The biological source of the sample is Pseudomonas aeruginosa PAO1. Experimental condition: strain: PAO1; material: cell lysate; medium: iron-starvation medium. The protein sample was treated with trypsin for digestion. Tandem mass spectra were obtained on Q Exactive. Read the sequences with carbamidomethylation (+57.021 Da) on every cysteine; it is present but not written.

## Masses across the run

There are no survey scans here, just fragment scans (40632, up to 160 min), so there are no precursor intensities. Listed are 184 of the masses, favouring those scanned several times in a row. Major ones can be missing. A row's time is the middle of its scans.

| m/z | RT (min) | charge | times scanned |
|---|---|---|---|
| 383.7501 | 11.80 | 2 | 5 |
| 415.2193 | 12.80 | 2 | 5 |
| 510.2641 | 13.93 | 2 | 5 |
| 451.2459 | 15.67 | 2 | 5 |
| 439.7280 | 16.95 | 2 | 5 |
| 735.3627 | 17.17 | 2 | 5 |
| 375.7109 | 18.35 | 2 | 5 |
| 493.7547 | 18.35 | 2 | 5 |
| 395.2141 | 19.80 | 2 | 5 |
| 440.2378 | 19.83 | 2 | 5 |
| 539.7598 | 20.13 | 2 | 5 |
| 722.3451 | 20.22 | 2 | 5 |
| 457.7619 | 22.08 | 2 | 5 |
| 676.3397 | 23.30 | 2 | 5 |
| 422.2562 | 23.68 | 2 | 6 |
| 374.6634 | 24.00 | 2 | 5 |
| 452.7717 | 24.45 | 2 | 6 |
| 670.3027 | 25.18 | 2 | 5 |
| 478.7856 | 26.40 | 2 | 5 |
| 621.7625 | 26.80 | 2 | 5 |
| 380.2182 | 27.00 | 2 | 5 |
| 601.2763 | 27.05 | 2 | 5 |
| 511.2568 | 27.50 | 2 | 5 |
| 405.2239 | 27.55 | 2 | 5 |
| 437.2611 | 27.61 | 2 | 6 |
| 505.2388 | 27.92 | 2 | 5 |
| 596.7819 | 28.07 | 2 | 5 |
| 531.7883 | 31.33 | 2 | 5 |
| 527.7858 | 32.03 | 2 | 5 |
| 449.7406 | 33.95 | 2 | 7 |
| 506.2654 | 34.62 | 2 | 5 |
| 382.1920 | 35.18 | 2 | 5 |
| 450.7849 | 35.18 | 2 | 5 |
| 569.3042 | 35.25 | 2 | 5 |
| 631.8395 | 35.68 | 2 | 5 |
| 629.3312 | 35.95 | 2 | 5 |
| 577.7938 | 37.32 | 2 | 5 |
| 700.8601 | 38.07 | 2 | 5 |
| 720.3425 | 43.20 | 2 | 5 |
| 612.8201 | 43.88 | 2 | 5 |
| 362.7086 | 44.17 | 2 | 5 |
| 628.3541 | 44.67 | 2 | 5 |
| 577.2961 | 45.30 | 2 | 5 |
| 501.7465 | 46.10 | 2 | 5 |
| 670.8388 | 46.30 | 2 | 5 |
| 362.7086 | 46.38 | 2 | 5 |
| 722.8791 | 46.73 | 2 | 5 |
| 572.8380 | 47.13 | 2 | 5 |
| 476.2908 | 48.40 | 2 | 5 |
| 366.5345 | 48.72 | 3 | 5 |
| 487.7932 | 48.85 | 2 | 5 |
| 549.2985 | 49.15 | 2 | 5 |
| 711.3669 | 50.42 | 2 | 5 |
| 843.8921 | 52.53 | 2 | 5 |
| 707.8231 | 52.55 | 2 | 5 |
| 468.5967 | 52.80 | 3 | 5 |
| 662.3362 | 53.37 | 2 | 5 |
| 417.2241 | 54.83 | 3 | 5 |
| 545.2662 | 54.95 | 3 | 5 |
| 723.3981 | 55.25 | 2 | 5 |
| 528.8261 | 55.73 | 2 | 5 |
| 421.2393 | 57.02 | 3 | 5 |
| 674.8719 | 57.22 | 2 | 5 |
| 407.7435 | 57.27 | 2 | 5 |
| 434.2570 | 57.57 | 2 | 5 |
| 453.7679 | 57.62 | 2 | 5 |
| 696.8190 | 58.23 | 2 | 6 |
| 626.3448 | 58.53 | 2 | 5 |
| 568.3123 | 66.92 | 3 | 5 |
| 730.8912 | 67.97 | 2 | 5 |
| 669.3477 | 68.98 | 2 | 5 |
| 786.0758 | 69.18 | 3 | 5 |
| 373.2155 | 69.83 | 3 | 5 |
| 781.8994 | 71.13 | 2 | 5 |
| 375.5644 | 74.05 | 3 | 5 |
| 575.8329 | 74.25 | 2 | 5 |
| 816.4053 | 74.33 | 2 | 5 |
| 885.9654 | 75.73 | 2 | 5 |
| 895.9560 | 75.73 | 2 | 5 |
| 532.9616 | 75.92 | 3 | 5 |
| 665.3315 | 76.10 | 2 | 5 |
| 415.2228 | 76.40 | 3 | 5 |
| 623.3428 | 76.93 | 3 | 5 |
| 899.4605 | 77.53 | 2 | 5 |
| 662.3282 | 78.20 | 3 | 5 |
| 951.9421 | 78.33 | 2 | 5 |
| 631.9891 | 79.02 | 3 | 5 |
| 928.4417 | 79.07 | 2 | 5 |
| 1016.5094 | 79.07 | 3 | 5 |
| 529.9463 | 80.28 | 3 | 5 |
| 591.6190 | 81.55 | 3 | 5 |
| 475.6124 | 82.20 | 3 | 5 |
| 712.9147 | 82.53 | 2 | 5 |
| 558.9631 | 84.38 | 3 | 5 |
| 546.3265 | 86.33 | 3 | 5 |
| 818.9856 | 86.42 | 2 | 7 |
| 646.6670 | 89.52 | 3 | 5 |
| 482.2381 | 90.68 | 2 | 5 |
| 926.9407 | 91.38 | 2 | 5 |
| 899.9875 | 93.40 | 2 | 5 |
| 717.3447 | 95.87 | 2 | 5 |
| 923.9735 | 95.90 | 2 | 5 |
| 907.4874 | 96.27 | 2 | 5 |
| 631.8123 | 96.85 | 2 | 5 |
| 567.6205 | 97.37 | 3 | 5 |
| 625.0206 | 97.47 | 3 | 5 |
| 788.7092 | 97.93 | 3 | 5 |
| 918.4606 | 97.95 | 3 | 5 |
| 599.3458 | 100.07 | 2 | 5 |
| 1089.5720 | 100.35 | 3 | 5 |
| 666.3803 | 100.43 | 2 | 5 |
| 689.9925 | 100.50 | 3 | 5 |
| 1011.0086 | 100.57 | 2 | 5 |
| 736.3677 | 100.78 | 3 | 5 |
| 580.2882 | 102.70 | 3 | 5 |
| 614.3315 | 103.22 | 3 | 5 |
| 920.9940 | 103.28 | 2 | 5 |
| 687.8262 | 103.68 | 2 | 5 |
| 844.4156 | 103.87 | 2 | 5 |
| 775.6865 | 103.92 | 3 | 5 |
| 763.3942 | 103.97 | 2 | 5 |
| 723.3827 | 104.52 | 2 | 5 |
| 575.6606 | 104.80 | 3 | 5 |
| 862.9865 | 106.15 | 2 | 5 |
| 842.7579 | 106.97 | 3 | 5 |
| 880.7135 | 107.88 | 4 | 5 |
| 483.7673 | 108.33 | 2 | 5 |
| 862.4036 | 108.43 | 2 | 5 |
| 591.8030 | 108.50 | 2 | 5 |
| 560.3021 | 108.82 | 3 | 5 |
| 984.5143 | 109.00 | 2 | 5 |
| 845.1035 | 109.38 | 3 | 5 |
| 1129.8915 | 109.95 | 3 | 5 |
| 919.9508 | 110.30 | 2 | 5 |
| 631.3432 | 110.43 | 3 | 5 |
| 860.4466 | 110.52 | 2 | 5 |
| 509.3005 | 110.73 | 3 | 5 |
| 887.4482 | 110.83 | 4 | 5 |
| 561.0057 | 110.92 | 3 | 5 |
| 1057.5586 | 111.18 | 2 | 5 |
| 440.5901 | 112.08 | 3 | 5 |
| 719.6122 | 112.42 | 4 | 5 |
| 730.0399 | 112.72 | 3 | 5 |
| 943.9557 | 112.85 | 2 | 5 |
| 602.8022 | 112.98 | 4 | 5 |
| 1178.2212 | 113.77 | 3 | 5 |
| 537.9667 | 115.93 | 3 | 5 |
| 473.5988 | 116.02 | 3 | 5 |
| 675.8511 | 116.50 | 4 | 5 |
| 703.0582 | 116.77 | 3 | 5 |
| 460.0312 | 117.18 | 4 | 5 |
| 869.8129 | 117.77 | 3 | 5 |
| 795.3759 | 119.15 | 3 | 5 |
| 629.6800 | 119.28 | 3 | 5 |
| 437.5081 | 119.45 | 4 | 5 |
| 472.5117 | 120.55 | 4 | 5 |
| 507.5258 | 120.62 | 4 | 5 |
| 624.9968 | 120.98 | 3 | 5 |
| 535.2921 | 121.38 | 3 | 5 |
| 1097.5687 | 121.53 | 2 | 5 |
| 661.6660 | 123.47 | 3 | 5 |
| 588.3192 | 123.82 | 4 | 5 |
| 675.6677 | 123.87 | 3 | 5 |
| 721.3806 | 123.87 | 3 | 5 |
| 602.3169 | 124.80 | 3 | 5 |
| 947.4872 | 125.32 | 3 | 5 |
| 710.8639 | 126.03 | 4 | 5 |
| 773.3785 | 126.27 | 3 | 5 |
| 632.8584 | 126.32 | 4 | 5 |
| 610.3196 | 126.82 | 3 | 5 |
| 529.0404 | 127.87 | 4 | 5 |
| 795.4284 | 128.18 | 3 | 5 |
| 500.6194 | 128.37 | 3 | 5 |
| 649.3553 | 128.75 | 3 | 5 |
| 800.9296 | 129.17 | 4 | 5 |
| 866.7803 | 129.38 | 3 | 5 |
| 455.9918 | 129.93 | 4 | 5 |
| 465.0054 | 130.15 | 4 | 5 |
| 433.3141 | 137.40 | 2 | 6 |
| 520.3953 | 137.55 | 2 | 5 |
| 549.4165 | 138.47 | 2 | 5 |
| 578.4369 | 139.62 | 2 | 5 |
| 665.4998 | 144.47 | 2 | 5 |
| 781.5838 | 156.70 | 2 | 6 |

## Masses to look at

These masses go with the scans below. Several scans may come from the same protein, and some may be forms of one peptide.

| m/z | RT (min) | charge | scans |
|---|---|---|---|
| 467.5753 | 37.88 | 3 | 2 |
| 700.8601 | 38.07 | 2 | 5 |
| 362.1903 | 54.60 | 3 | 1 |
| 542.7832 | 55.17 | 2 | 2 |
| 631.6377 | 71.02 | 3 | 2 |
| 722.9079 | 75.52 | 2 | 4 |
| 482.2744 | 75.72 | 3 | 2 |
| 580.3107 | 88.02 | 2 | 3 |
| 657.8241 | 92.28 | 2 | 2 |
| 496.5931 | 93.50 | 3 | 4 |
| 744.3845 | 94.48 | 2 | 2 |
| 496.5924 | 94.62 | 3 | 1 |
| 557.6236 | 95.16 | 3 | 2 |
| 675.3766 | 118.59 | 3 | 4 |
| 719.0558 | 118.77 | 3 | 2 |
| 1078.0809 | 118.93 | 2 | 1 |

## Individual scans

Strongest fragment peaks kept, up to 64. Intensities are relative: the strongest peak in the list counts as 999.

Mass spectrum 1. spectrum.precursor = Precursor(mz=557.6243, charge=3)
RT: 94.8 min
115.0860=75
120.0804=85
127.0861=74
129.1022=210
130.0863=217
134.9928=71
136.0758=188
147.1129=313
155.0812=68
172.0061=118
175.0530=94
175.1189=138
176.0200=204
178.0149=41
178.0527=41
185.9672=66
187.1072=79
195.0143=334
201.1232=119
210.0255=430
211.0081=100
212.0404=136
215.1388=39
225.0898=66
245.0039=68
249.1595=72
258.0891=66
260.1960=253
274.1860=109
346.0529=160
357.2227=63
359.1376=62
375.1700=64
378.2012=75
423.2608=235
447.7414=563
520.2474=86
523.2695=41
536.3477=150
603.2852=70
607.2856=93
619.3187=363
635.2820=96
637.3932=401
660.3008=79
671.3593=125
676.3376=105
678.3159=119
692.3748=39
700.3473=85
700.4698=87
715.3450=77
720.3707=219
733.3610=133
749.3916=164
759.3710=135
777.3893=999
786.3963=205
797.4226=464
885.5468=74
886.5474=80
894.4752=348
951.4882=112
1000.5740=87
Proposed peptides:
1. VTRFDTGPCTLYLK	confident
Assignments: 147.1129 [y1], 260.1960 [y2], 423.2608 [y3], 536.3477 [y4], 637.3932 [y5], 797.4226 [y6], 894.4752 [y7], 447.7414 [y7++], 951.4882 [y8], 786.3963 [y13++], 201.1232 [b2], 357.2227 [b3], 619.3187 [b5], 720.3707 [b6], 777.3893 [b7], 129.1022 [y1-H2O], 130.0863 [y1-NH3], 759.3710 [b7-H2O], 692.3748 [a6], 749.3916 [a7], 127.0861 [int(GP-CO)], 155.0812 [int(GP)], 215.1388 [int(TL)], 258.0891 [int(PC)], 359.1376 [int(PCT)], 375.1700 [int(CTL)], 378.2012 [int(TLY)], 520.2474 [int(TRFD)], 635.2820 [int(PCTLY)], 120.0804 [immonium F], 136.0758 [immonium Y]

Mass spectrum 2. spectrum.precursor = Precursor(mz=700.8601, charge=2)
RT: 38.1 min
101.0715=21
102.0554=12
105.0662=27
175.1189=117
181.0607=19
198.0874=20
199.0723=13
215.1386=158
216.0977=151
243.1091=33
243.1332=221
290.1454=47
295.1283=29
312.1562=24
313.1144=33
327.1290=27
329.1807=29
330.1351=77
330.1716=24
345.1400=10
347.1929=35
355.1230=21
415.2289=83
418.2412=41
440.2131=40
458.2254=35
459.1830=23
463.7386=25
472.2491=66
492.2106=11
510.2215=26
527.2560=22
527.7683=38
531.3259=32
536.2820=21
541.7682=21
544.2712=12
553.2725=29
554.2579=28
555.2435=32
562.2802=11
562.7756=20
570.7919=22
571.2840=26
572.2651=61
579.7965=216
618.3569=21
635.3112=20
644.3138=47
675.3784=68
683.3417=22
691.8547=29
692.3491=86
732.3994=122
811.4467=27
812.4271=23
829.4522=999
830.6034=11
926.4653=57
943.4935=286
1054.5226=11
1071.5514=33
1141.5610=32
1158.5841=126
Proposed peptides:
1. LESQNPGGSIKDR	confident
Assignments: 175.1189 [y1], 290.1454 [y2], 418.2412 [y3], 531.3259 [y4], 618.3569 [y5], 675.3784 [y6], 732.3994 [y7], 829.4522 [y8], 415.2289 [y8++], 943.4935 [y9], 472.2491 [y9++], 1071.5514 [y10], 536.2820 [y10++], 1158.5841 [y11], 579.7965 [y11++], 644.3138 [y12++], 243.1332 [b2], 458.2254 [b4], 572.2651 [b5], 811.4467 [y8-H2O], 812.4271 [y8-NH3], 926.4653 [y9-NH3], 463.7386 [y9-NH3++], 1054.5226 [y10-NH3], 527.7683 [y10-NH3++], 1141.5610 [y11-NH3], 570.7919 [y11-H2O++], 571.2840 [y11-NH3++], 635.3112 [y12-H2O++], 312.1562 [b3-H2O], 440.2131 [b4-H2O], 554.2579 [b5-H2O], 555.2435 [b5-NH3], 215.1386 [a2], 544.2712 [a5], 691.8547 [precursor-H2O++], 692.3491 [precursor-NH3++], 198.0874 [int(SQ-H2O)], 216.0977 [int(SQ)], 243.1091 [int(QN)], 327.1290 [int(ESQ-H2O)], 345.1400 [int(ESQ)], 459.1830 [int(ESQN)], 101.0715 [immonium Q], 102.0554 [immonium E]

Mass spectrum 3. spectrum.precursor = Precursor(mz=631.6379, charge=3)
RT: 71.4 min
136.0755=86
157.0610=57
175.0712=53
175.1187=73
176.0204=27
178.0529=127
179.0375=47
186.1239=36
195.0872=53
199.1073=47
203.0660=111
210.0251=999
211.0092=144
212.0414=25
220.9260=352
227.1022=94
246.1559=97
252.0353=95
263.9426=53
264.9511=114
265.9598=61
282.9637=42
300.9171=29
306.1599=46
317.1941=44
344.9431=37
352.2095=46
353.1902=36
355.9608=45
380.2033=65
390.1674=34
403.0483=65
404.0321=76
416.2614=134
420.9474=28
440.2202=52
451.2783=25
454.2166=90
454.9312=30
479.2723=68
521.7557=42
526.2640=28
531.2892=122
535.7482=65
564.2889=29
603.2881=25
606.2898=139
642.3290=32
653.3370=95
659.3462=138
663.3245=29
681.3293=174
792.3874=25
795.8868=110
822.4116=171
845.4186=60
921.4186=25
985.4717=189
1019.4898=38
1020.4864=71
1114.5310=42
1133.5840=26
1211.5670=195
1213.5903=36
Proposed peptides:
1. SDVGKGHPEYYQDVAAR at M+1	confident
Assignments: 175.1187 [y1], 246.1559 [y2], 317.1941 [y3], 416.2614 [y4], 531.2892 [y5], 659.3462 [y6], 822.4116 [y7], 985.4717 [y8], 1211.5670 [y10], 606.2898 [y10++], 795.8868 [y14++], 845.4186 [y15++], 203.0660 [b2], 681.3293 [b7], 454.2166 [b9++], 535.7482 [b10++], 526.2640 [b6-H2O], 663.3245 [b7-H2O], 175.0712 [a2], 653.3370 [a7], 380.2033 [int(GKGH)], 390.1674 [int(PEY)], 136.0755 [immonium Y]

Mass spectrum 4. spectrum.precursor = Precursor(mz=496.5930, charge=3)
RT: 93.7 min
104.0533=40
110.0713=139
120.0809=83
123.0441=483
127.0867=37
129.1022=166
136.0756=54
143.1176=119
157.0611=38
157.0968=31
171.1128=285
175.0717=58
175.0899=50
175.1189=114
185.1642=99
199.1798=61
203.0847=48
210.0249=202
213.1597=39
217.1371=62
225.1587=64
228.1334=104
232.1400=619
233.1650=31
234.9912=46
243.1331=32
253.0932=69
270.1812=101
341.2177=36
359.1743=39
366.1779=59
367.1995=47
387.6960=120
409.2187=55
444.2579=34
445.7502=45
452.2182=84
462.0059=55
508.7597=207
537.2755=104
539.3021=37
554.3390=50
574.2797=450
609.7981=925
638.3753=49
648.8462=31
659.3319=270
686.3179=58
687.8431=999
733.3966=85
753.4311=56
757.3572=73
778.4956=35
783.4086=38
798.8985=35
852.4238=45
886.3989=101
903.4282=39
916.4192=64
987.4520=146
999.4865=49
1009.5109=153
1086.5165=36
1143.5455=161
Proposed peptides:
1. IGVAMIEAAERDGR	confident
Assignments: 175.1189 [y1], 232.1400 [y2], 387.6960 [y7++], 903.4282 [y8], 452.2182 [y8++], 508.7597 [y9++], 574.2797 [y10++], 609.7981 [y11++], 659.3319 [y12++], 687.8431 [y13++], 171.1128 [b2], 270.1812 [b3], 341.2177 [b4], 243.1331 [y4-H2O++], 686.3179 [y6-NH3], 757.3572 [y7-NH3], 886.3989 [y8-NH3], 999.4865 [y9-NH3], 143.1176 [a2], 129.1022 [int(GV-CO)], 157.0968 [int(GV)], 175.0899 [int(AM-CO)], 203.0847 [int(AM)], 228.1334 [int(GVA)], 359.1743 [int(GVAM)], 104.0533 [immonium M]

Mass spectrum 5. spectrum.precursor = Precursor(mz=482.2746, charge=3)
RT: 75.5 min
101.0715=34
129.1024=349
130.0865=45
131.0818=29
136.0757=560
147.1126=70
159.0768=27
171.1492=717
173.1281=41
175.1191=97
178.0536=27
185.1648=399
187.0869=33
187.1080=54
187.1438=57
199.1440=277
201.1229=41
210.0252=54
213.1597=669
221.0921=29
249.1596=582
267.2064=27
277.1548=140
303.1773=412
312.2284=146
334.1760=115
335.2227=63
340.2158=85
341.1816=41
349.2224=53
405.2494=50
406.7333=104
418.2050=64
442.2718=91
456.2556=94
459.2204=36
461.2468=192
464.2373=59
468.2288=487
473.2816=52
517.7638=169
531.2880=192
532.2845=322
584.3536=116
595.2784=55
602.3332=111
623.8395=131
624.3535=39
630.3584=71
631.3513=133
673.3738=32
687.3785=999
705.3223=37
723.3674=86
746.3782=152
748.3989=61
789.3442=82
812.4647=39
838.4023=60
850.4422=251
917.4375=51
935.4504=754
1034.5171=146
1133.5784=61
Proposed peptides:
1. VVLVVPDKMSTEK	confident
Assignments: 147.1126 [y1], 464.2373 [y4], 595.2784 [y5], 723.3674 [y6], 838.4023 [y7], 935.4504 [y8], 468.2288 [y8++], 1034.5171 [y9], 517.7638 [y9++], 1133.5784 [y10], 623.8395 [y11++], 673.3738 [y12++], 199.1440 [b2], 312.2284 [b3], 129.1024 [y1-H2O], 130.0865 [y1-NH3], 917.4375 [y8-H2O], 459.2204 [y8-H2O++], 171.1492 [a2], 341.1816 [int(PDK)]

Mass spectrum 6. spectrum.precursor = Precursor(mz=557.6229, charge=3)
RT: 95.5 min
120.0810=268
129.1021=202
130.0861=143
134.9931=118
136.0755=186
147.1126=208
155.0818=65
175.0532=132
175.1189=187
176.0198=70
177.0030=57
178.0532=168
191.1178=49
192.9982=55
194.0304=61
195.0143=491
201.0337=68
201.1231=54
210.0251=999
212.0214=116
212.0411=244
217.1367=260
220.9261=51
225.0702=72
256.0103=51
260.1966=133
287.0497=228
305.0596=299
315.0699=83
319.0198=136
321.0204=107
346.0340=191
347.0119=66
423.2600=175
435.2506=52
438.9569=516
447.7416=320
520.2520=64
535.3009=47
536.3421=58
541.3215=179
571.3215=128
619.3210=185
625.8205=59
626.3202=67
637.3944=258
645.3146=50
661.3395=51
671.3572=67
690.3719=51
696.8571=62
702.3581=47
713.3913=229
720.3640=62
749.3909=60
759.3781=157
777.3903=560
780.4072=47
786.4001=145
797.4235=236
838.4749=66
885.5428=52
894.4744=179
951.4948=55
The same precursor as scan 1. Shared peaks include that scan's y3, y4, y5, y6, y7, y7++, y8 and y13++.
Proposed peptides:
1. VTRFDTGPCTLYLK	confident
Assignments: 147.1126 [y1], 260.1966 [y2], 423.2600 [y3], 536.3421 [y4], 637.3944 [y5], 797.4235 [y6], 894.4744 [y7], 447.7416 [y7++], 951.4948 [y8], 786.4001 [y13++], 201.1231 [b2], 619.3210 [b5], 720.3640 [b6], 777.3903 [b7], 129.1021 [y1-H2O], 130.0861 [y1-NH3], 702.3581 [b6-H2O], 759.3781 [b7-H2O], 749.3909 [a7], 520.2520 [int(TRFD)], 120.0810 [immonium F], 136.0755 [immonium Y]

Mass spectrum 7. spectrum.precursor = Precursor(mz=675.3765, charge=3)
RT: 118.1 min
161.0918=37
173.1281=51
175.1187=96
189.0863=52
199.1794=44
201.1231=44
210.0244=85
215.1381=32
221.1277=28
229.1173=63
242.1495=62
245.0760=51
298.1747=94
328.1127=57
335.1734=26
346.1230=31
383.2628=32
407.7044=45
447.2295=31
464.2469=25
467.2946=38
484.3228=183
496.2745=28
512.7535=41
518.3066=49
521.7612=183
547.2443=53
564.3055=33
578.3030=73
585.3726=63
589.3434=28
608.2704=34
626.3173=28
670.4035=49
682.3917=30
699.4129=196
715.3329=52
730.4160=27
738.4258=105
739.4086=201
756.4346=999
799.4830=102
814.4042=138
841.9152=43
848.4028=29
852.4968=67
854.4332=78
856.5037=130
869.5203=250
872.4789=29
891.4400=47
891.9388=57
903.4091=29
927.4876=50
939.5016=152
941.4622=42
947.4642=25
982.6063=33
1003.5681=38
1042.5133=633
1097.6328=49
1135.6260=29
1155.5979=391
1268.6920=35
Proposed peptides:
1. TSDSRPAVLDLIGNTPLVR	confident
Assignments: 175.1187 [y1], 484.3228 [y4], 585.3726 [y5], 699.4129 [y6], 756.4346 [y7], 869.5203 [y8], 982.6063 [y9], 1097.6328 [y10], 189.0863 [b2], 547.2443 [b5], 715.3329 [b7], 814.4042 [b8], 407.7044 [b8++], 927.4876 [b9], 464.2469 [b9++], 1042.5133 [b10], 521.7612 [b10++], 1155.5979 [b11], 578.3030 [b11++], 1268.6920 [b12], 467.2946 [y4-NH3], 682.3917 [y6-NH3], 738.4258 [y7-H2O], 739.4086 [y7-NH3], 852.4968 [y8-NH3], 512.7535 [b10-H2O++], 161.0918 [a2], 201.1231 [int(LD-CO)], 229.1173 [int(LD)], 496.2745 [int(PAVLD)]

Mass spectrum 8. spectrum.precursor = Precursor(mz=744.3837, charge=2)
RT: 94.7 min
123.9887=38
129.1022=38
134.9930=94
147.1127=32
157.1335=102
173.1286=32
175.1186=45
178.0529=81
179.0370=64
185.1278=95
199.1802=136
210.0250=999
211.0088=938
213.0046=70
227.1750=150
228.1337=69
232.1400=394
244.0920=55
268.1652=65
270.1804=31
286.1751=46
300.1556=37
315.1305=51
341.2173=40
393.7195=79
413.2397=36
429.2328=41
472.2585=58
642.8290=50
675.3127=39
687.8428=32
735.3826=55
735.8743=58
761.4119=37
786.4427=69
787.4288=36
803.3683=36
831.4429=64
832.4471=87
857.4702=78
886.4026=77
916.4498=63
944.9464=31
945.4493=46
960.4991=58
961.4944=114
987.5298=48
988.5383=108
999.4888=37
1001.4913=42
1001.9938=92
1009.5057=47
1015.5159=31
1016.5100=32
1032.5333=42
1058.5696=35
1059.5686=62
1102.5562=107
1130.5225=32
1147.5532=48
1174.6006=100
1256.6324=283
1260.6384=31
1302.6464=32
Same neutral mass as scan 4, in a different charge state. Shared peaks include that scan's b3, b4, y1, y2 and y13++.
Proposed peptides:
1. IGVAMIEAAERDGR	fairly confident
Assignments: 175.1186 [y1], 232.1400 [y2], 1016.5100 [y9], 1147.5532 [y10], 687.8428 [y13++], 270.1804 [b3], 341.2173 [b4], 472.2585 [b5], 1256.6324 [b12], 886.4026 [y8-NH3], 999.4888 [y9-NH3], 1130.5225 [y10-NH3], 735.3826 [precursor-H2O++], 735.8743 [precursor-NH3++]

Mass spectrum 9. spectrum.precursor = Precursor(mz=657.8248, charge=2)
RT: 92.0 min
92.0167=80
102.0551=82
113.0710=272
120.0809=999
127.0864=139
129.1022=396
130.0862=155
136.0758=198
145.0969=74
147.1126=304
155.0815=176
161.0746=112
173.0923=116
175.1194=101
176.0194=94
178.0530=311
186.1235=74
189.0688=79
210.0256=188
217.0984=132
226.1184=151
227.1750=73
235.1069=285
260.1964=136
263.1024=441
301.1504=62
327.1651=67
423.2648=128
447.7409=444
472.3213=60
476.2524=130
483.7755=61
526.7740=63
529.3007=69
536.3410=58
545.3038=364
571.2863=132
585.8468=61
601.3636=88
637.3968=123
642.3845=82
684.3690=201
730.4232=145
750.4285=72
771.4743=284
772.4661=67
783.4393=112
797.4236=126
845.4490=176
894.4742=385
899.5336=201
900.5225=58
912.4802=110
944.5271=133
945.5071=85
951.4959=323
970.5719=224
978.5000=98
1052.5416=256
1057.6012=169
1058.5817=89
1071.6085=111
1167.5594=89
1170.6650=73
Against scan 6, this peptide measures about 356.21 Da lighter. The peaks in common include that scan's y2, y3, y4, y5, y6, y7, y7++ and y8. Moved by the same mass: that scan's b5 to 263.1024 (b2 here).
Proposed peptides:
1. FDTGPCTLYLK	confident
Assignments: 147.1126 [y1], 260.1964 [y2], 423.2648 [y3], 536.3410 [y4], 637.3968 [y5], 797.4236 [y6], 894.4742 [y7], 447.7409 [y7++], 951.4959 [y8], 476.2524 [y8++], 1052.5416 [y9], 526.7740 [y9++], 1167.5594 [y10], 263.1024 [b2], 129.1022 [y1-H2O], 130.0862 [y1-NH3], 235.1069 [a2], 127.0864 [int(GP-CO)], 155.0815 [int(GP)], 120.0809 [immonium F], 136.0758 [immonium Y]

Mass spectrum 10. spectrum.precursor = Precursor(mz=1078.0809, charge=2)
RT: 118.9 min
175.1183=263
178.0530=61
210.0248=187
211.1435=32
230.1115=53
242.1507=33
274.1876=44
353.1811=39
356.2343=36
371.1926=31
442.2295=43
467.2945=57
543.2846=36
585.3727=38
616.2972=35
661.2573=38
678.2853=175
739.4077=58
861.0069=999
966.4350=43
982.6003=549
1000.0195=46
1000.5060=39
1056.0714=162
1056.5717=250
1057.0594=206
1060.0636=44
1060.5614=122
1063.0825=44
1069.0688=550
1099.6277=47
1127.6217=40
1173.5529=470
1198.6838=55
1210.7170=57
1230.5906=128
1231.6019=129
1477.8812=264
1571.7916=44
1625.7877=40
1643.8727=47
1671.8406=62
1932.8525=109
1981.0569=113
Relative to scan 7, the neutral mass is about 131.04 Da heavier. Recurring here: scan 7's y1, y5 and y9. Shifted by that mass: that scan's b5 to 678.2853 (b6 here), b10 to 1173.5529 (b11 here).
Proposed peptides:
1. MTSDSRPAVLDLIGNTPLVR	fairly confident
Assignments: 175.1183 [y1], 274.1876 [y2], 585.3727 [y5], 982.6003 [y9], 1210.7170 [y11], 1477.8812 [y14], 861.0069 [y16++], 678.2853 [b6], 1173.5529 [b11], 1671.8406 [b16], 1981.0569 [b19], 467.2945 [y4-NH3], 739.4077 [y7-NH3], 661.2573 [b6-NH3], 1069.0688 [precursor-H2O++], 211.1435 [int(PL)]

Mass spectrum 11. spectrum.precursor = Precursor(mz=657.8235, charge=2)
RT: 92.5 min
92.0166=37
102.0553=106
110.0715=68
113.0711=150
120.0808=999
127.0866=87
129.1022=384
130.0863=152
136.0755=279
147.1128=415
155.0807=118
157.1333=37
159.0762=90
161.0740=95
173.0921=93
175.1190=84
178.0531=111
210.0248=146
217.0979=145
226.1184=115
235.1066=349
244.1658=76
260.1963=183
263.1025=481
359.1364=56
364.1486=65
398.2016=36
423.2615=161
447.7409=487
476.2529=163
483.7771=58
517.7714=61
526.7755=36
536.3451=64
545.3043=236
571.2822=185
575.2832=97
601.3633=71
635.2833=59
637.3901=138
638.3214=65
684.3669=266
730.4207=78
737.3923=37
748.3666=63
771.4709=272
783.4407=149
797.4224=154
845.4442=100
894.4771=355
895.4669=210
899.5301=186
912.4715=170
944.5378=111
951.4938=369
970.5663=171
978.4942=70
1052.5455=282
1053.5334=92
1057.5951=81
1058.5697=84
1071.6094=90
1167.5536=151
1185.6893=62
The same precursor as scan 9 and at about the same time. The peaks in common include that scan's y5, y6, y7, y7++, y8, y8++, y9 and y9++.
Proposed peptides:
1. FDTGPCTLYLK	confident
Assignments: 147.1128 [y1], 260.1963 [y2], 423.2615 [y3], 536.3451 [y4], 637.3901 [y5], 797.4224 [y6], 894.4771 [y7], 447.7409 [y7++], 951.4938 [y8], 476.2529 [y8++], 1052.5455 [y9], 526.7755 [y9++], 263.1025 [b2], 364.1486 [b3], 129.1022 [y1-H2O], 130.0863 [y1-NH3], 517.7714 [y9-H2O++], 575.2832 [y10-H2O++], 235.1066 [a2], 127.0866 [int(GP-CO)], 155.0807 [int(GP)], 159.0762 [int(TG)], 359.1364 [int(PCT)], 635.2833 [int(PCTLY)], 748.3666 [int(PCTLYL)], 120.0808 [immonium F], 136.0755 [immonium Y]

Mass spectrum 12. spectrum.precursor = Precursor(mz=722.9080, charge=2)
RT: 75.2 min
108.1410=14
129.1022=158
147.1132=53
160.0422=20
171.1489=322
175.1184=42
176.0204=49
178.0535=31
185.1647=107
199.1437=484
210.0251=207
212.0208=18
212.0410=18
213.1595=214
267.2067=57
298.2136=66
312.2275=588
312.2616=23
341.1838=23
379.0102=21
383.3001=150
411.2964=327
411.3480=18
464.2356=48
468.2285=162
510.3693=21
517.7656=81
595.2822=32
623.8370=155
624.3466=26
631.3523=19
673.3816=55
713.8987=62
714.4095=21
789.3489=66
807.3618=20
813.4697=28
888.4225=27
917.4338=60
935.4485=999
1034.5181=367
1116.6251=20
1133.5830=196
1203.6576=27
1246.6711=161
The same neutral mass as scan 5, at another charge and at about the same time. Shared peaks include scan 5's y5, y8, y8++, y9, y9++, y10, y11++ and y12++.
Proposed peptides:
1. VVLVVPDKMSTEK	confident
Assignments: 147.1132 [y1], 464.2356 [y4], 595.2822 [y5], 935.4485 [y8], 468.2285 [y8++], 1034.5181 [y9], 517.7656 [y9++], 1133.5830 [y10], 1246.6711 [y11], 623.8370 [y11++], 673.3816 [y12++], 199.1437 [b2], 312.2275 [b3], 411.2964 [b4], 510.3693 [b5], 129.1022 [y1-H2O], 917.4338 [y8-H2O], 171.1489 [a2], 383.3001 [a4], 713.8987 [precursor-H2O++], 185.1647 [int(VL-CO)], 213.1595 [int(VL)], 341.1838 [int(PDK)]

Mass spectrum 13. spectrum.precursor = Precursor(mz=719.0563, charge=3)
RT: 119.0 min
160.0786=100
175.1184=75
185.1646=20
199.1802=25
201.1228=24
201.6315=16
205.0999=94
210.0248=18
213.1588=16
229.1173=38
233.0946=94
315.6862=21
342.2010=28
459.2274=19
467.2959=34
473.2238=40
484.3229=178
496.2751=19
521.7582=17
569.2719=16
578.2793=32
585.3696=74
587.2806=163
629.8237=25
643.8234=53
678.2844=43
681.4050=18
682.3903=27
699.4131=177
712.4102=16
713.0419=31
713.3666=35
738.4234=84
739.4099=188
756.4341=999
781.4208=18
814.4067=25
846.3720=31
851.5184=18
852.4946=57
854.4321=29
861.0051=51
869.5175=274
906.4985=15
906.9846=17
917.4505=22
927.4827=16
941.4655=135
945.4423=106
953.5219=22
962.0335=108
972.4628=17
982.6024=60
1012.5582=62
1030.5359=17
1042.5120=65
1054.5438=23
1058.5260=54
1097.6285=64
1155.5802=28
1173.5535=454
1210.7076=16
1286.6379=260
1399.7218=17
The same neutral mass as scan 10, at another charge and at about the same time. Shared peaks include scan 10's b6, b11, y1, y5, y9, y11 and y16++.
Proposed peptides:
1. MTSDSRPAVLDLIGNTPLVR	confident
Assignments: 175.1184 [y1], 484.3229 [y4], 585.3696 [y5], 699.4131 [y6], 756.4341 [y7], 869.5175 [y8], 982.6024 [y9], 1097.6285 [y10], 1210.7076 [y11], 861.0051 [y16++], 962.0335 [y18++], 1012.5582 [y19++], 233.0946 [b2], 678.2844 [b6], 846.3720 [b8], 945.4423 [b9], 473.2238 [b9++], 1058.5260 [b10], 1173.5535 [b11], 587.2806 [b11++], 1286.6379 [b12], 643.8234 [b12++], 1399.7218 [b13], 467.2959 [y4-NH3], 681.4050 [y6-H2O], 682.3903 [y6-NH3], 738.4234 [y7-H2O], 739.4099 [y7-NH3], 852.4946 [y8-NH3], 953.5219 [y18-NH3++], 578.2793 [b11-H2O++], 205.0999 [a2], 917.4505 [a9], 1030.5359 [a10], 185.1646 [int(VL-CO)], 201.1228 [int(LD-CO)], 213.1588 [int(VL)], 229.1173 [int(LD)], 342.2010 [int(LDL)], 496.2751 [int(PAVLD)]

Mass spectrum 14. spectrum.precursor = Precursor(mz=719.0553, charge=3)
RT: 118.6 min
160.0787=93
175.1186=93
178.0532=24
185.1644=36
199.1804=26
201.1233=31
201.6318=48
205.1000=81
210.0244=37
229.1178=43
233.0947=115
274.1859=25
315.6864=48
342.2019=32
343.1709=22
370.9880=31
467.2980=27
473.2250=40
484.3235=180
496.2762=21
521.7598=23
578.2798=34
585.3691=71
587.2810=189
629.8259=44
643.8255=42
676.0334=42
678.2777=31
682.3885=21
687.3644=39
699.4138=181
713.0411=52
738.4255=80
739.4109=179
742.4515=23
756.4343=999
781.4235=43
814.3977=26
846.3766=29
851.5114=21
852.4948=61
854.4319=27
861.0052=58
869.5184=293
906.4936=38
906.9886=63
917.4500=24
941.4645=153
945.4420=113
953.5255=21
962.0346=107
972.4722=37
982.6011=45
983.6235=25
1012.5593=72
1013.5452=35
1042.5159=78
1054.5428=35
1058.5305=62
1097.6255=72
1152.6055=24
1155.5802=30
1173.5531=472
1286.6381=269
The same precursor as scan 13 and at about the same time. Shared peaks include scan 13's y6, y7, y8, y9, y10, y16++, y18++ and y19++.
Proposed peptides:
1. MTSDSRPAVLDLIGNTPLVR	confident
Assignments: 175.1186 [y1], 274.1859 [y2], 484.3235 [y4], 585.3691 [y5], 699.4138 [y6], 756.4343 [y7], 869.5184 [y8], 982.6011 [y9], 1097.6255 [y10], 861.0052 [y16++], 962.0346 [y18++], 1012.5593 [y19++], 233.0947 [b2], 846.3766 [b8], 945.4420 [b9], 473.2250 [b9++], 1058.5305 [b10], 1173.5531 [b11], 587.2810 [b11++], 1286.6381 [b12], 643.8255 [b12++], 467.2980 [y4-NH3], 682.3885 [y6-NH3], 738.4255 [y7-H2O], 739.4109 [y7-NH3], 851.5114 [y8-H2O], 852.4948 [y8-NH3], 953.5255 [y18-NH3++], 578.2798 [b11-H2O++], 205.1000 [a2], 917.4500 [a9], 201.1233 [int(LD-CO)], 229.1178 [int(LD)], 342.2019 [int(LDL)], 496.2762 [int(PAVLD)]

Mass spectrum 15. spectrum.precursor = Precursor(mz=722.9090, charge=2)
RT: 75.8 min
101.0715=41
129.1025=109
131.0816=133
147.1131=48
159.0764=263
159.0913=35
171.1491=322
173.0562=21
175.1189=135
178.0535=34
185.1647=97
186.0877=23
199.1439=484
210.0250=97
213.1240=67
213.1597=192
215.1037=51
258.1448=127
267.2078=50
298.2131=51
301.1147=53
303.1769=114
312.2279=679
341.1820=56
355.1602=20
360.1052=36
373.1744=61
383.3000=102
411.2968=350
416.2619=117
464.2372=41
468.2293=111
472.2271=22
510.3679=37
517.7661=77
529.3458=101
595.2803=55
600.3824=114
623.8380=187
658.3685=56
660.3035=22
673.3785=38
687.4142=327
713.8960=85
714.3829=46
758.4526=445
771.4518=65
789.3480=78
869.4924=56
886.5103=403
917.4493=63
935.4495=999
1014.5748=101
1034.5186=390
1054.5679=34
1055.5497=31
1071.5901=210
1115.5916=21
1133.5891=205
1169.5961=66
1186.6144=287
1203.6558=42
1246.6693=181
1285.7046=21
The same neutral mass as scan 5, in a different charge state and at about the same time. The peaks in common include scan 5's y5, y8, y8++, y9, y9++, y10, y11++ and y12++.
Proposed peptides:
1. VVLVVPDKMSTEK	confident
Assignments: 147.1131 [y1], 464.2372 [y4], 595.2803 [y5], 935.4495 [y8], 468.2293 [y8++], 1034.5186 [y9], 517.7661 [y9++], 1133.5891 [y10], 1246.6693 [y11], 623.8380 [y11++], 673.3785 [y12++], 199.1439 [b2], 312.2279 [b3], 411.2968 [b4], 510.3679 [b5], 129.1025 [y1-H2O], 258.1448 [y2-H2O], 917.4493 [y8-H2O], 1115.5916 [y10-H2O], 171.1491 [a2], 383.3000 [a4], 713.8960 [precursor-H2O++], 185.1647 [int(VL-CO)], 213.1597 [int(VL)], 341.1820 [int(PDK)], 660.3035 [int(PDKMST)]
Apparently also in the isolation window: SAVDGQQASALLQR (2+), giving 159.0764 [b2], 175.1189 [y1], 303.1769 [y2], 373.1744 [b4], 416.2619 [y3], 529.3458 [y4], 600.3824 [y5], 687.4142 [y6], 758.4526 [y7], 886.5103 [y8], 1014.5748 [y9], 1071.5901 [y10], 1186.6144 [y11]

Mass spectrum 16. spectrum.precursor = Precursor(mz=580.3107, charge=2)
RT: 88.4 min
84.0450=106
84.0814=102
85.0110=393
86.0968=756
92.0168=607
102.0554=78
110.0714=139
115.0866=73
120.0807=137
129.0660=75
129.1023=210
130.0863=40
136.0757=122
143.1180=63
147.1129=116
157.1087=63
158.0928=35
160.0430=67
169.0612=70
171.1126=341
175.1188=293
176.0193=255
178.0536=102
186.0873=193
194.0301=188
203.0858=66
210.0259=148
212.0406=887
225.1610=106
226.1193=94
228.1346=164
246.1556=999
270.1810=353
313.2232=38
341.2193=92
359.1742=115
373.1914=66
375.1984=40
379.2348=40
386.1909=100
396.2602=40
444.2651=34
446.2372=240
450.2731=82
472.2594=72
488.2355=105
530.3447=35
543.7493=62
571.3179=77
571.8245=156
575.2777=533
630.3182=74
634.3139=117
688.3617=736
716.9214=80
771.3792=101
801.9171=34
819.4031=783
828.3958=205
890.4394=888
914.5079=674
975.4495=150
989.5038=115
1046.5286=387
Relative to scan 8, this peptide measures about 328.15 Da lighter. The peaks in common include scan 8's b3, b4, b5 and y1. Moved by the same mass: that scan's y9 to 688.3617 (y6 here), y10 to 819.4031 (y7 here).
Proposed peptides:
1. IGVAMIEAAER	confident
Assignments: 175.1188 [y1], 375.1984 [y3], 446.2372 [y4], 575.2777 [y5], 688.3617 [y6], 819.4031 [y7], 890.4394 [y8], 989.5038 [y9], 1046.5286 [y10], 171.1126 [b2], 270.1810 [b3], 341.2193 [b4], 472.2594 [b5], 157.1087 [y1-H2O], 158.0928 [y1-NH3], 143.1180 [a2], 313.2232 [a4], 444.2651 [a5], 203.0858 [int(AM)], 228.1346 [int(GVA)], 359.1742 [int(GVAM)], 84.0450 [immonium E-H2O], 86.0968 [immonium L/I], 102.0554 [immonium E]

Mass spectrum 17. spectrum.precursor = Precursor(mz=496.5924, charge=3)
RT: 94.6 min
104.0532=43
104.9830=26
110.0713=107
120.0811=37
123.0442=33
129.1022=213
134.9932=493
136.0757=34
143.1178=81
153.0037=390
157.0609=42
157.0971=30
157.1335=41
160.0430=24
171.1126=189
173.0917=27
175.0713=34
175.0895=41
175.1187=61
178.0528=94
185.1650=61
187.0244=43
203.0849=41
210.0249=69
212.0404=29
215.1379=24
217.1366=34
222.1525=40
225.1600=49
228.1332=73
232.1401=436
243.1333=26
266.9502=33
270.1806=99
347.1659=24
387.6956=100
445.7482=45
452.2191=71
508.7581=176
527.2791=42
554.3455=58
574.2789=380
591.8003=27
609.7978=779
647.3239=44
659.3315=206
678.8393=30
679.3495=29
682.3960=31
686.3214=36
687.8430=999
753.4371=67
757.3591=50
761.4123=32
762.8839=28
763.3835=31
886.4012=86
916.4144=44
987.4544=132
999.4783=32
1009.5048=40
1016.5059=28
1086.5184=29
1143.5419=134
Same precursor as scan 4. Recurring here: scan 4's y2, y7++, y8++, y9++, y10++, y11++, y12++ and y13++.
Proposed peptides:
1. IGVAMIEAAERDGR	confident
Assignments: 175.1187 [y1], 232.1401 [y2], 347.1659 [y3], 387.6956 [y7++], 452.2191 [y8++], 1016.5059 [y9], 508.7581 [y9++], 574.2789 [y10++], 609.7978 [y11++], 659.3315 [y12++], 687.8430 [y13++], 171.1126 [b2], 270.1806 [b3], 243.1333 [y4-H2O++], 686.3214 [y6-NH3], 757.3591 [y7-NH3], 886.4012 [y8-NH3], 999.4783 [y9-NH3], 678.8393 [y13-H2O++], 143.1178 [a2], 129.1022 [int(GV-CO)], 157.0971 [int(GV)], 175.0895 [int(AM-CO)], 203.0849 [int(AM)], 228.1332 [int(GVA)], 104.0532 [immonium M]

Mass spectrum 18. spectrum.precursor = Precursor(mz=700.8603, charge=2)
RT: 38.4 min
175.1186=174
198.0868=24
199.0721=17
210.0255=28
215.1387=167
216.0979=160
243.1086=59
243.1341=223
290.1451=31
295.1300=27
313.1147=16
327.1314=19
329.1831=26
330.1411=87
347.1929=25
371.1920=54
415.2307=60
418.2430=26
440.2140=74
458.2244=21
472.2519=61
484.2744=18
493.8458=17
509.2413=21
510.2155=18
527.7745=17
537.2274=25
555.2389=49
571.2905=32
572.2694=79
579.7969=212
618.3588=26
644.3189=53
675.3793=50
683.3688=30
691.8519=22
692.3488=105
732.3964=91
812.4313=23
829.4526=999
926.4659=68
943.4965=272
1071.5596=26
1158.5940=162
Same precursor as scan 2 and at about the same time. The peaks in common include scan 2's y8, y8++, y9, y9++, y10, y11, y11++ and y12++.
Proposed peptides:
1. LESQNPGGSIKDR	confident
Assignments: 175.1186 [y1], 290.1451 [y2], 418.2430 [y3], 618.3588 [y5], 675.3793 [y6], 732.3964 [y7], 829.4526 [y8], 415.2307 [y8++], 943.4965 [y9], 472.2519 [y9++], 1071.5596 [y10], 1158.5940 [y11], 579.7969 [y11++], 644.3189 [y12++], 243.1341 [b2], 458.2244 [b4], 572.2694 [b5], 812.4313 [y8-NH3], 926.4659 [y9-NH3], 440.2140 [b4-H2O], 555.2389 [b5-NH3], 215.1387 [a2], 691.8519 [precursor-H2O++], 692.3488 [precursor-NH3++], 198.0868 [int(SQ-H2O)], 216.0979 [int(SQ)], 243.1086 [int(QN)], 330.1411 [int(SQN)]

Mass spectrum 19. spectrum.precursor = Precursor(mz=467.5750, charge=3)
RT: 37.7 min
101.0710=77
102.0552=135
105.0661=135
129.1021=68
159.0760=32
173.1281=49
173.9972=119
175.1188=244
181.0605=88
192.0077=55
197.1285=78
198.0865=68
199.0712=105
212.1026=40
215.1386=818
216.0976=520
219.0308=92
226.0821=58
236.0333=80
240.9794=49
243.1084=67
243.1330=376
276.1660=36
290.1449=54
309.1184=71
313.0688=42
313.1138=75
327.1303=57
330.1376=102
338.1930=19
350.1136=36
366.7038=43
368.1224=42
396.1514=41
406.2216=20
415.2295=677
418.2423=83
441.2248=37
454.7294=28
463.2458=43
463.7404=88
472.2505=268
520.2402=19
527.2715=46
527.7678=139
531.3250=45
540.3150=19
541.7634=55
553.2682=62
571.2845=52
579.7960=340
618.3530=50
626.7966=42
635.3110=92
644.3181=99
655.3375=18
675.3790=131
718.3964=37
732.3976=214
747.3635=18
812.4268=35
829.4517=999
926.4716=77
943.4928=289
The same neutral mass as scan 2, at another charge and at about the same time. Shared peaks include that scan's y6, y7, y8, y8++, y9, y9++, y11++ and y12++.
Proposed peptides:
1. LESQNPGGSIKDR	confident
Assignments: 175.1188 [y1], 290.1449 [y2], 418.2423 [y3], 531.3250 [y4], 618.3530 [y5], 675.3790 [y6], 338.1930 [y6++], 732.3976 [y7], 366.7038 [y7++], 829.4517 [y8], 415.2295 [y8++], 943.4928 [y9], 472.2505 [y9++], 579.7960 [y11++], 644.3181 [y12++], 243.1330 [b2], 812.4268 [y8-NH3], 406.2216 [y8-H2O++], 926.4716 [y9-NH3], 463.2458 [y9-H2O++], 463.7404 [y9-NH3++], 527.2715 [y10-H2O++], 527.7678 [y10-NH3++], 571.2845 [y11-NH3++], 635.3110 [y12-H2O++], 215.1386 [a2], 198.0865 [int(SQ-H2O)], 212.1026 [int(NP)], 216.0976 [int(SQ)], 243.1084 [int(QN)], 330.1376 [int(SQN)], 540.3150 [int(PGGSIK)], 101.0710 [immonium Q], 102.0552 [immonium E]

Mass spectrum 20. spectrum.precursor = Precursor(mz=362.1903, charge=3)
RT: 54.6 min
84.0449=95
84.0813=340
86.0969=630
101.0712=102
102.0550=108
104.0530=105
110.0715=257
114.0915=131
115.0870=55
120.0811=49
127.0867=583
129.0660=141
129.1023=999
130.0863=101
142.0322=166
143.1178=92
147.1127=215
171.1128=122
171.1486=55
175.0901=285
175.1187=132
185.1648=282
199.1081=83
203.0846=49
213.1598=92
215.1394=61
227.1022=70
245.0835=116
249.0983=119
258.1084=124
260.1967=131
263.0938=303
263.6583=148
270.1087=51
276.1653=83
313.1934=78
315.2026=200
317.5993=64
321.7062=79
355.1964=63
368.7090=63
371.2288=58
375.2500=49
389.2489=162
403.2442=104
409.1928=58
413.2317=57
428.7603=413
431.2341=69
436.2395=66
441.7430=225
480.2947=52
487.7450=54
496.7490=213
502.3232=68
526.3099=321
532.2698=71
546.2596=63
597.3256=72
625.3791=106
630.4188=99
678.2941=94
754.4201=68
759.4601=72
Proposed peptides:
1. AMGAEVHITR	confident
Assignments: 175.1187 [y1], 276.1653 [y2], 389.2489 [y3], 526.3099 [y4], 263.6583 [y4++], 625.3791 [y5], 313.1934 [y5++], 754.4201 [y6], 413.2317 [y7++], 441.7430 [y8++], 203.0846 [b2], 368.7090 [y6-H2O++], 175.0901 [a2], 258.1084 [int(GAE)], 84.0449 [immonium E-H2O], 86.0969 [immonium L/I], 102.0550 [immonium E], 104.0530 [immonium M], 110.0715 [immonium H]

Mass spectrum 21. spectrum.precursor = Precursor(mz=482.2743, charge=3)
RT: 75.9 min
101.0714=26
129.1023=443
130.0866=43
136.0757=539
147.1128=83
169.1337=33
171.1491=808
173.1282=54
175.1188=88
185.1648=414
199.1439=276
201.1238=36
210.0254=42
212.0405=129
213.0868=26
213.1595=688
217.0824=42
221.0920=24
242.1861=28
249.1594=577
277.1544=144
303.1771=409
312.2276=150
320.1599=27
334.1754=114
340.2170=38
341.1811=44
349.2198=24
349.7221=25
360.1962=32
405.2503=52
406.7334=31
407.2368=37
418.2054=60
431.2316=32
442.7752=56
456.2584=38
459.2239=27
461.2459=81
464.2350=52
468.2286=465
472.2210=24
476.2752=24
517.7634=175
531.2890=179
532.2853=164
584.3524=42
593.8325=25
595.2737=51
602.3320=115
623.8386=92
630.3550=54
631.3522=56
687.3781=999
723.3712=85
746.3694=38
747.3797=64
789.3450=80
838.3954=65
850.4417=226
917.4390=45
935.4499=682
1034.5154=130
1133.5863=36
The same neutral mass as scan 12, in a different charge state. Recurring here: scan 12's y4, y5, y8, y8++, y9, y9++, y10 and y11++.
Proposed peptides:
1. VVLVVPDKMSTEK	confident
Assignments: 147.1128 [y1], 464.2350 [y4], 595.2737 [y5], 723.3712 [y6], 838.3954 [y7], 935.4499 [y8], 468.2286 [y8++], 1034.5154 [y9], 517.7634 [y9++], 1133.5863 [y10], 623.8386 [y11++], 199.1439 [b2], 312.2276 [b3], 129.1023 [y1-H2O], 130.0866 [y1-NH3], 917.4390 [y8-H2O], 459.2239 [y8-H2O++], 171.1491 [a2], 476.2752 [precursor-H2O+++], 341.1811 [int(PDK)], 472.2210 [int(PDKM)]
Apparently also in the isolation window: GRIEKLDVASQAR (3+), giving 175.1188 [y1], 456.2584 [b4], 461.2459 [y4], 532.2853 [y5], 584.3524 [b5], 631.3522 [y6]

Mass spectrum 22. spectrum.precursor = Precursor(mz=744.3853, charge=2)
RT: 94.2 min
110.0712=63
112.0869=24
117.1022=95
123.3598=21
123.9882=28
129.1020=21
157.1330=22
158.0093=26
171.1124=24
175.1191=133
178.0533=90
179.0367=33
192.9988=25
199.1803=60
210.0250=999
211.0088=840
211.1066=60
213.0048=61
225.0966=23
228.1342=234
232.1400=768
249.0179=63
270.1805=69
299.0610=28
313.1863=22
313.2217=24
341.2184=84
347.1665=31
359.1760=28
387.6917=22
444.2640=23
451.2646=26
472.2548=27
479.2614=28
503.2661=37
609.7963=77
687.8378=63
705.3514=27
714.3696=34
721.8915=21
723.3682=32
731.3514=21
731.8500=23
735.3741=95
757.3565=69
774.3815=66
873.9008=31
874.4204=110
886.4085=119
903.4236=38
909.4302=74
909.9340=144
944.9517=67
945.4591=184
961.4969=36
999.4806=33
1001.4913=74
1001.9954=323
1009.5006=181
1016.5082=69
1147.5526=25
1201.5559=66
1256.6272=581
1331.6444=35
The same neutral mass as scan 17, in a different charge state and at about the same time. Shared peaks include scan 17's b3, y1, y2, y3, y7++, y9, y11++ and y13++.
Proposed peptides:
1. IGVAMIEAAERDGR	confident
Assignments: 175.1191 [y1], 232.1400 [y2], 347.1665 [y3], 503.2661 [y4], 774.3815 [y7], 387.6917 [y7++], 903.4236 [y8], 1016.5082 [y9], 1147.5526 [y10], 609.7963 [y11++], 687.8378 [y13++], 171.1124 [b2], 270.1805 [b3], 341.2184 [b4], 472.2548 [b5], 1256.6272 [b12], 757.3565 [y7-NH3], 886.4085 [y8-NH3], 999.4806 [y9-NH3], 1201.5559 [y11-NH3], 313.2217 [a4], 444.2640 [a5], 735.3741 [precursor-H2O++], 228.1342 [int(GVA)], 359.1760 [int(GVAM)], 112.0869 [immonium R-NH3]

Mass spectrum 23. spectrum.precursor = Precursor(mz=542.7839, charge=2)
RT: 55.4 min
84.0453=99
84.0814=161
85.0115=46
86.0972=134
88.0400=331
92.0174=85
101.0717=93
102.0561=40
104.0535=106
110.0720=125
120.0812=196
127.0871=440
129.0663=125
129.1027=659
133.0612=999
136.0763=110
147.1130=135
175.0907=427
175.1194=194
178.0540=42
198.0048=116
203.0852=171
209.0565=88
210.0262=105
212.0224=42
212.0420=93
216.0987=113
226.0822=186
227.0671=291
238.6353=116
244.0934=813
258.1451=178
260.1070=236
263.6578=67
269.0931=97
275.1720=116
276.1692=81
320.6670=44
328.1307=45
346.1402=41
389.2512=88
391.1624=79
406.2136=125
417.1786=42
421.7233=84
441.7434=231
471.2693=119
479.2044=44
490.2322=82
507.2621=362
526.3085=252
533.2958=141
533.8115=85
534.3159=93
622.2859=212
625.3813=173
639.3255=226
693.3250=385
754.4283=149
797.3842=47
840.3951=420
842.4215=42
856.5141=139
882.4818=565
Same neutral mass as scan 20, at another charge. Shared peaks include scan 20's b2, y1, y2, y3, y4, y5, y6 and y8++.
Proposed peptides:
1. AMGAEVHITR	confident
Assignments: 175.1194 [y1], 276.1692 [y2], 389.2512 [y3], 526.3085 [y4], 625.3813 [y5], 754.4283 [y6], 882.4818 [y8], 441.7434 [y8++], 507.2621 [y9++], 203.0852 [b2], 260.1070 [b3], 175.0907 [a2], 84.0453 [immonium E-H2O], 86.0972 [immonium L/I], 102.0561 [immonium E], 104.0535 [immonium M], 110.0720 [immonium H]
Apparently also in the isolation window: DQFADTMQK (2+), giving 147.1130 [y1], 244.0934 [b2], 275.1720 [y2], 391.1624 [b3], 406.2136 [y3], 622.2859 [y5], 693.3250 [y6], 840.3951 [y7]

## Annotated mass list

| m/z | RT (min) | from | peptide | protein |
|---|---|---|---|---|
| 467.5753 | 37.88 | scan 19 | LESQNPGGSIKDR | Cysteine synthase B (Q9I6A1) |
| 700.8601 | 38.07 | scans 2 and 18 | LESQNPGGSIKDR | Cysteine synthase B (Q9I6A1) |
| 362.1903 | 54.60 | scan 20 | AMGAEVHITR | Cysteine synthase B (Q9I6A1) |
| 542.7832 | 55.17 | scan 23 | AMGAEVHITR | Cysteine synthase B (Q9I6A1) |
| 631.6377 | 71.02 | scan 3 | SDVGKGHPEYYQDVAAR at M+1 | Cysteine synthase B (Q9I6A1) |
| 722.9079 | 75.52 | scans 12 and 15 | VVLVVPDKMSTEK | Cysteine synthase B (Q9I6A1) |
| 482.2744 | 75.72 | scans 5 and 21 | VVLVVPDKMSTEK | Cysteine synthase B (Q9I6A1) |
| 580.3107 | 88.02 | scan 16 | IGVAMIEAAER | Cysteine synthase B (Q9I6A1) |
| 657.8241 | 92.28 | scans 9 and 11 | FDTGPCTLYLK | Cysteine synthase B (Q9I6A1) |
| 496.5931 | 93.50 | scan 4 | IGVAMIEAAERDGR | Cysteine synthase B (Q9I6A1) |
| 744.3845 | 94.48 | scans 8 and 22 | IGVAMIEAAERDGR | Cysteine synthase B (Q9I6A1) |
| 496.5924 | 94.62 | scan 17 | IGVAMIEAAERDGR | Cysteine synthase B (Q9I6A1) |
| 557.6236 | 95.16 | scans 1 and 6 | VTRFDTGPCTLYLK | Cysteine synthase B (Q9I6A1) |
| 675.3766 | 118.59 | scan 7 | TSDSRPAVLDLIGNTPLVR | Cysteine synthase B (Q9I6A1) |
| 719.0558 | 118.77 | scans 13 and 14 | MTSDSRPAVLDLIGNTPLVR | Cysteine synthase B (Q9I6A1) |
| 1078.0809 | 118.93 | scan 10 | MTSDSRPAVLDLIGNTPLVR | Cysteine synthase B (Q9I6A1) |

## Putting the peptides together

- Scans 1, 2, 3, 4, 5, 6, 7, 8, 9, 10, 11, 12, 13, 14, 15, 16, 17, 18, 19, 20, 21, 22 and 23: 10 peptides of Cysteine synthase B (PA0399, Q9I6A1). These scans cover residues 1-61, 91-103 and 109-135 of its 457 residues.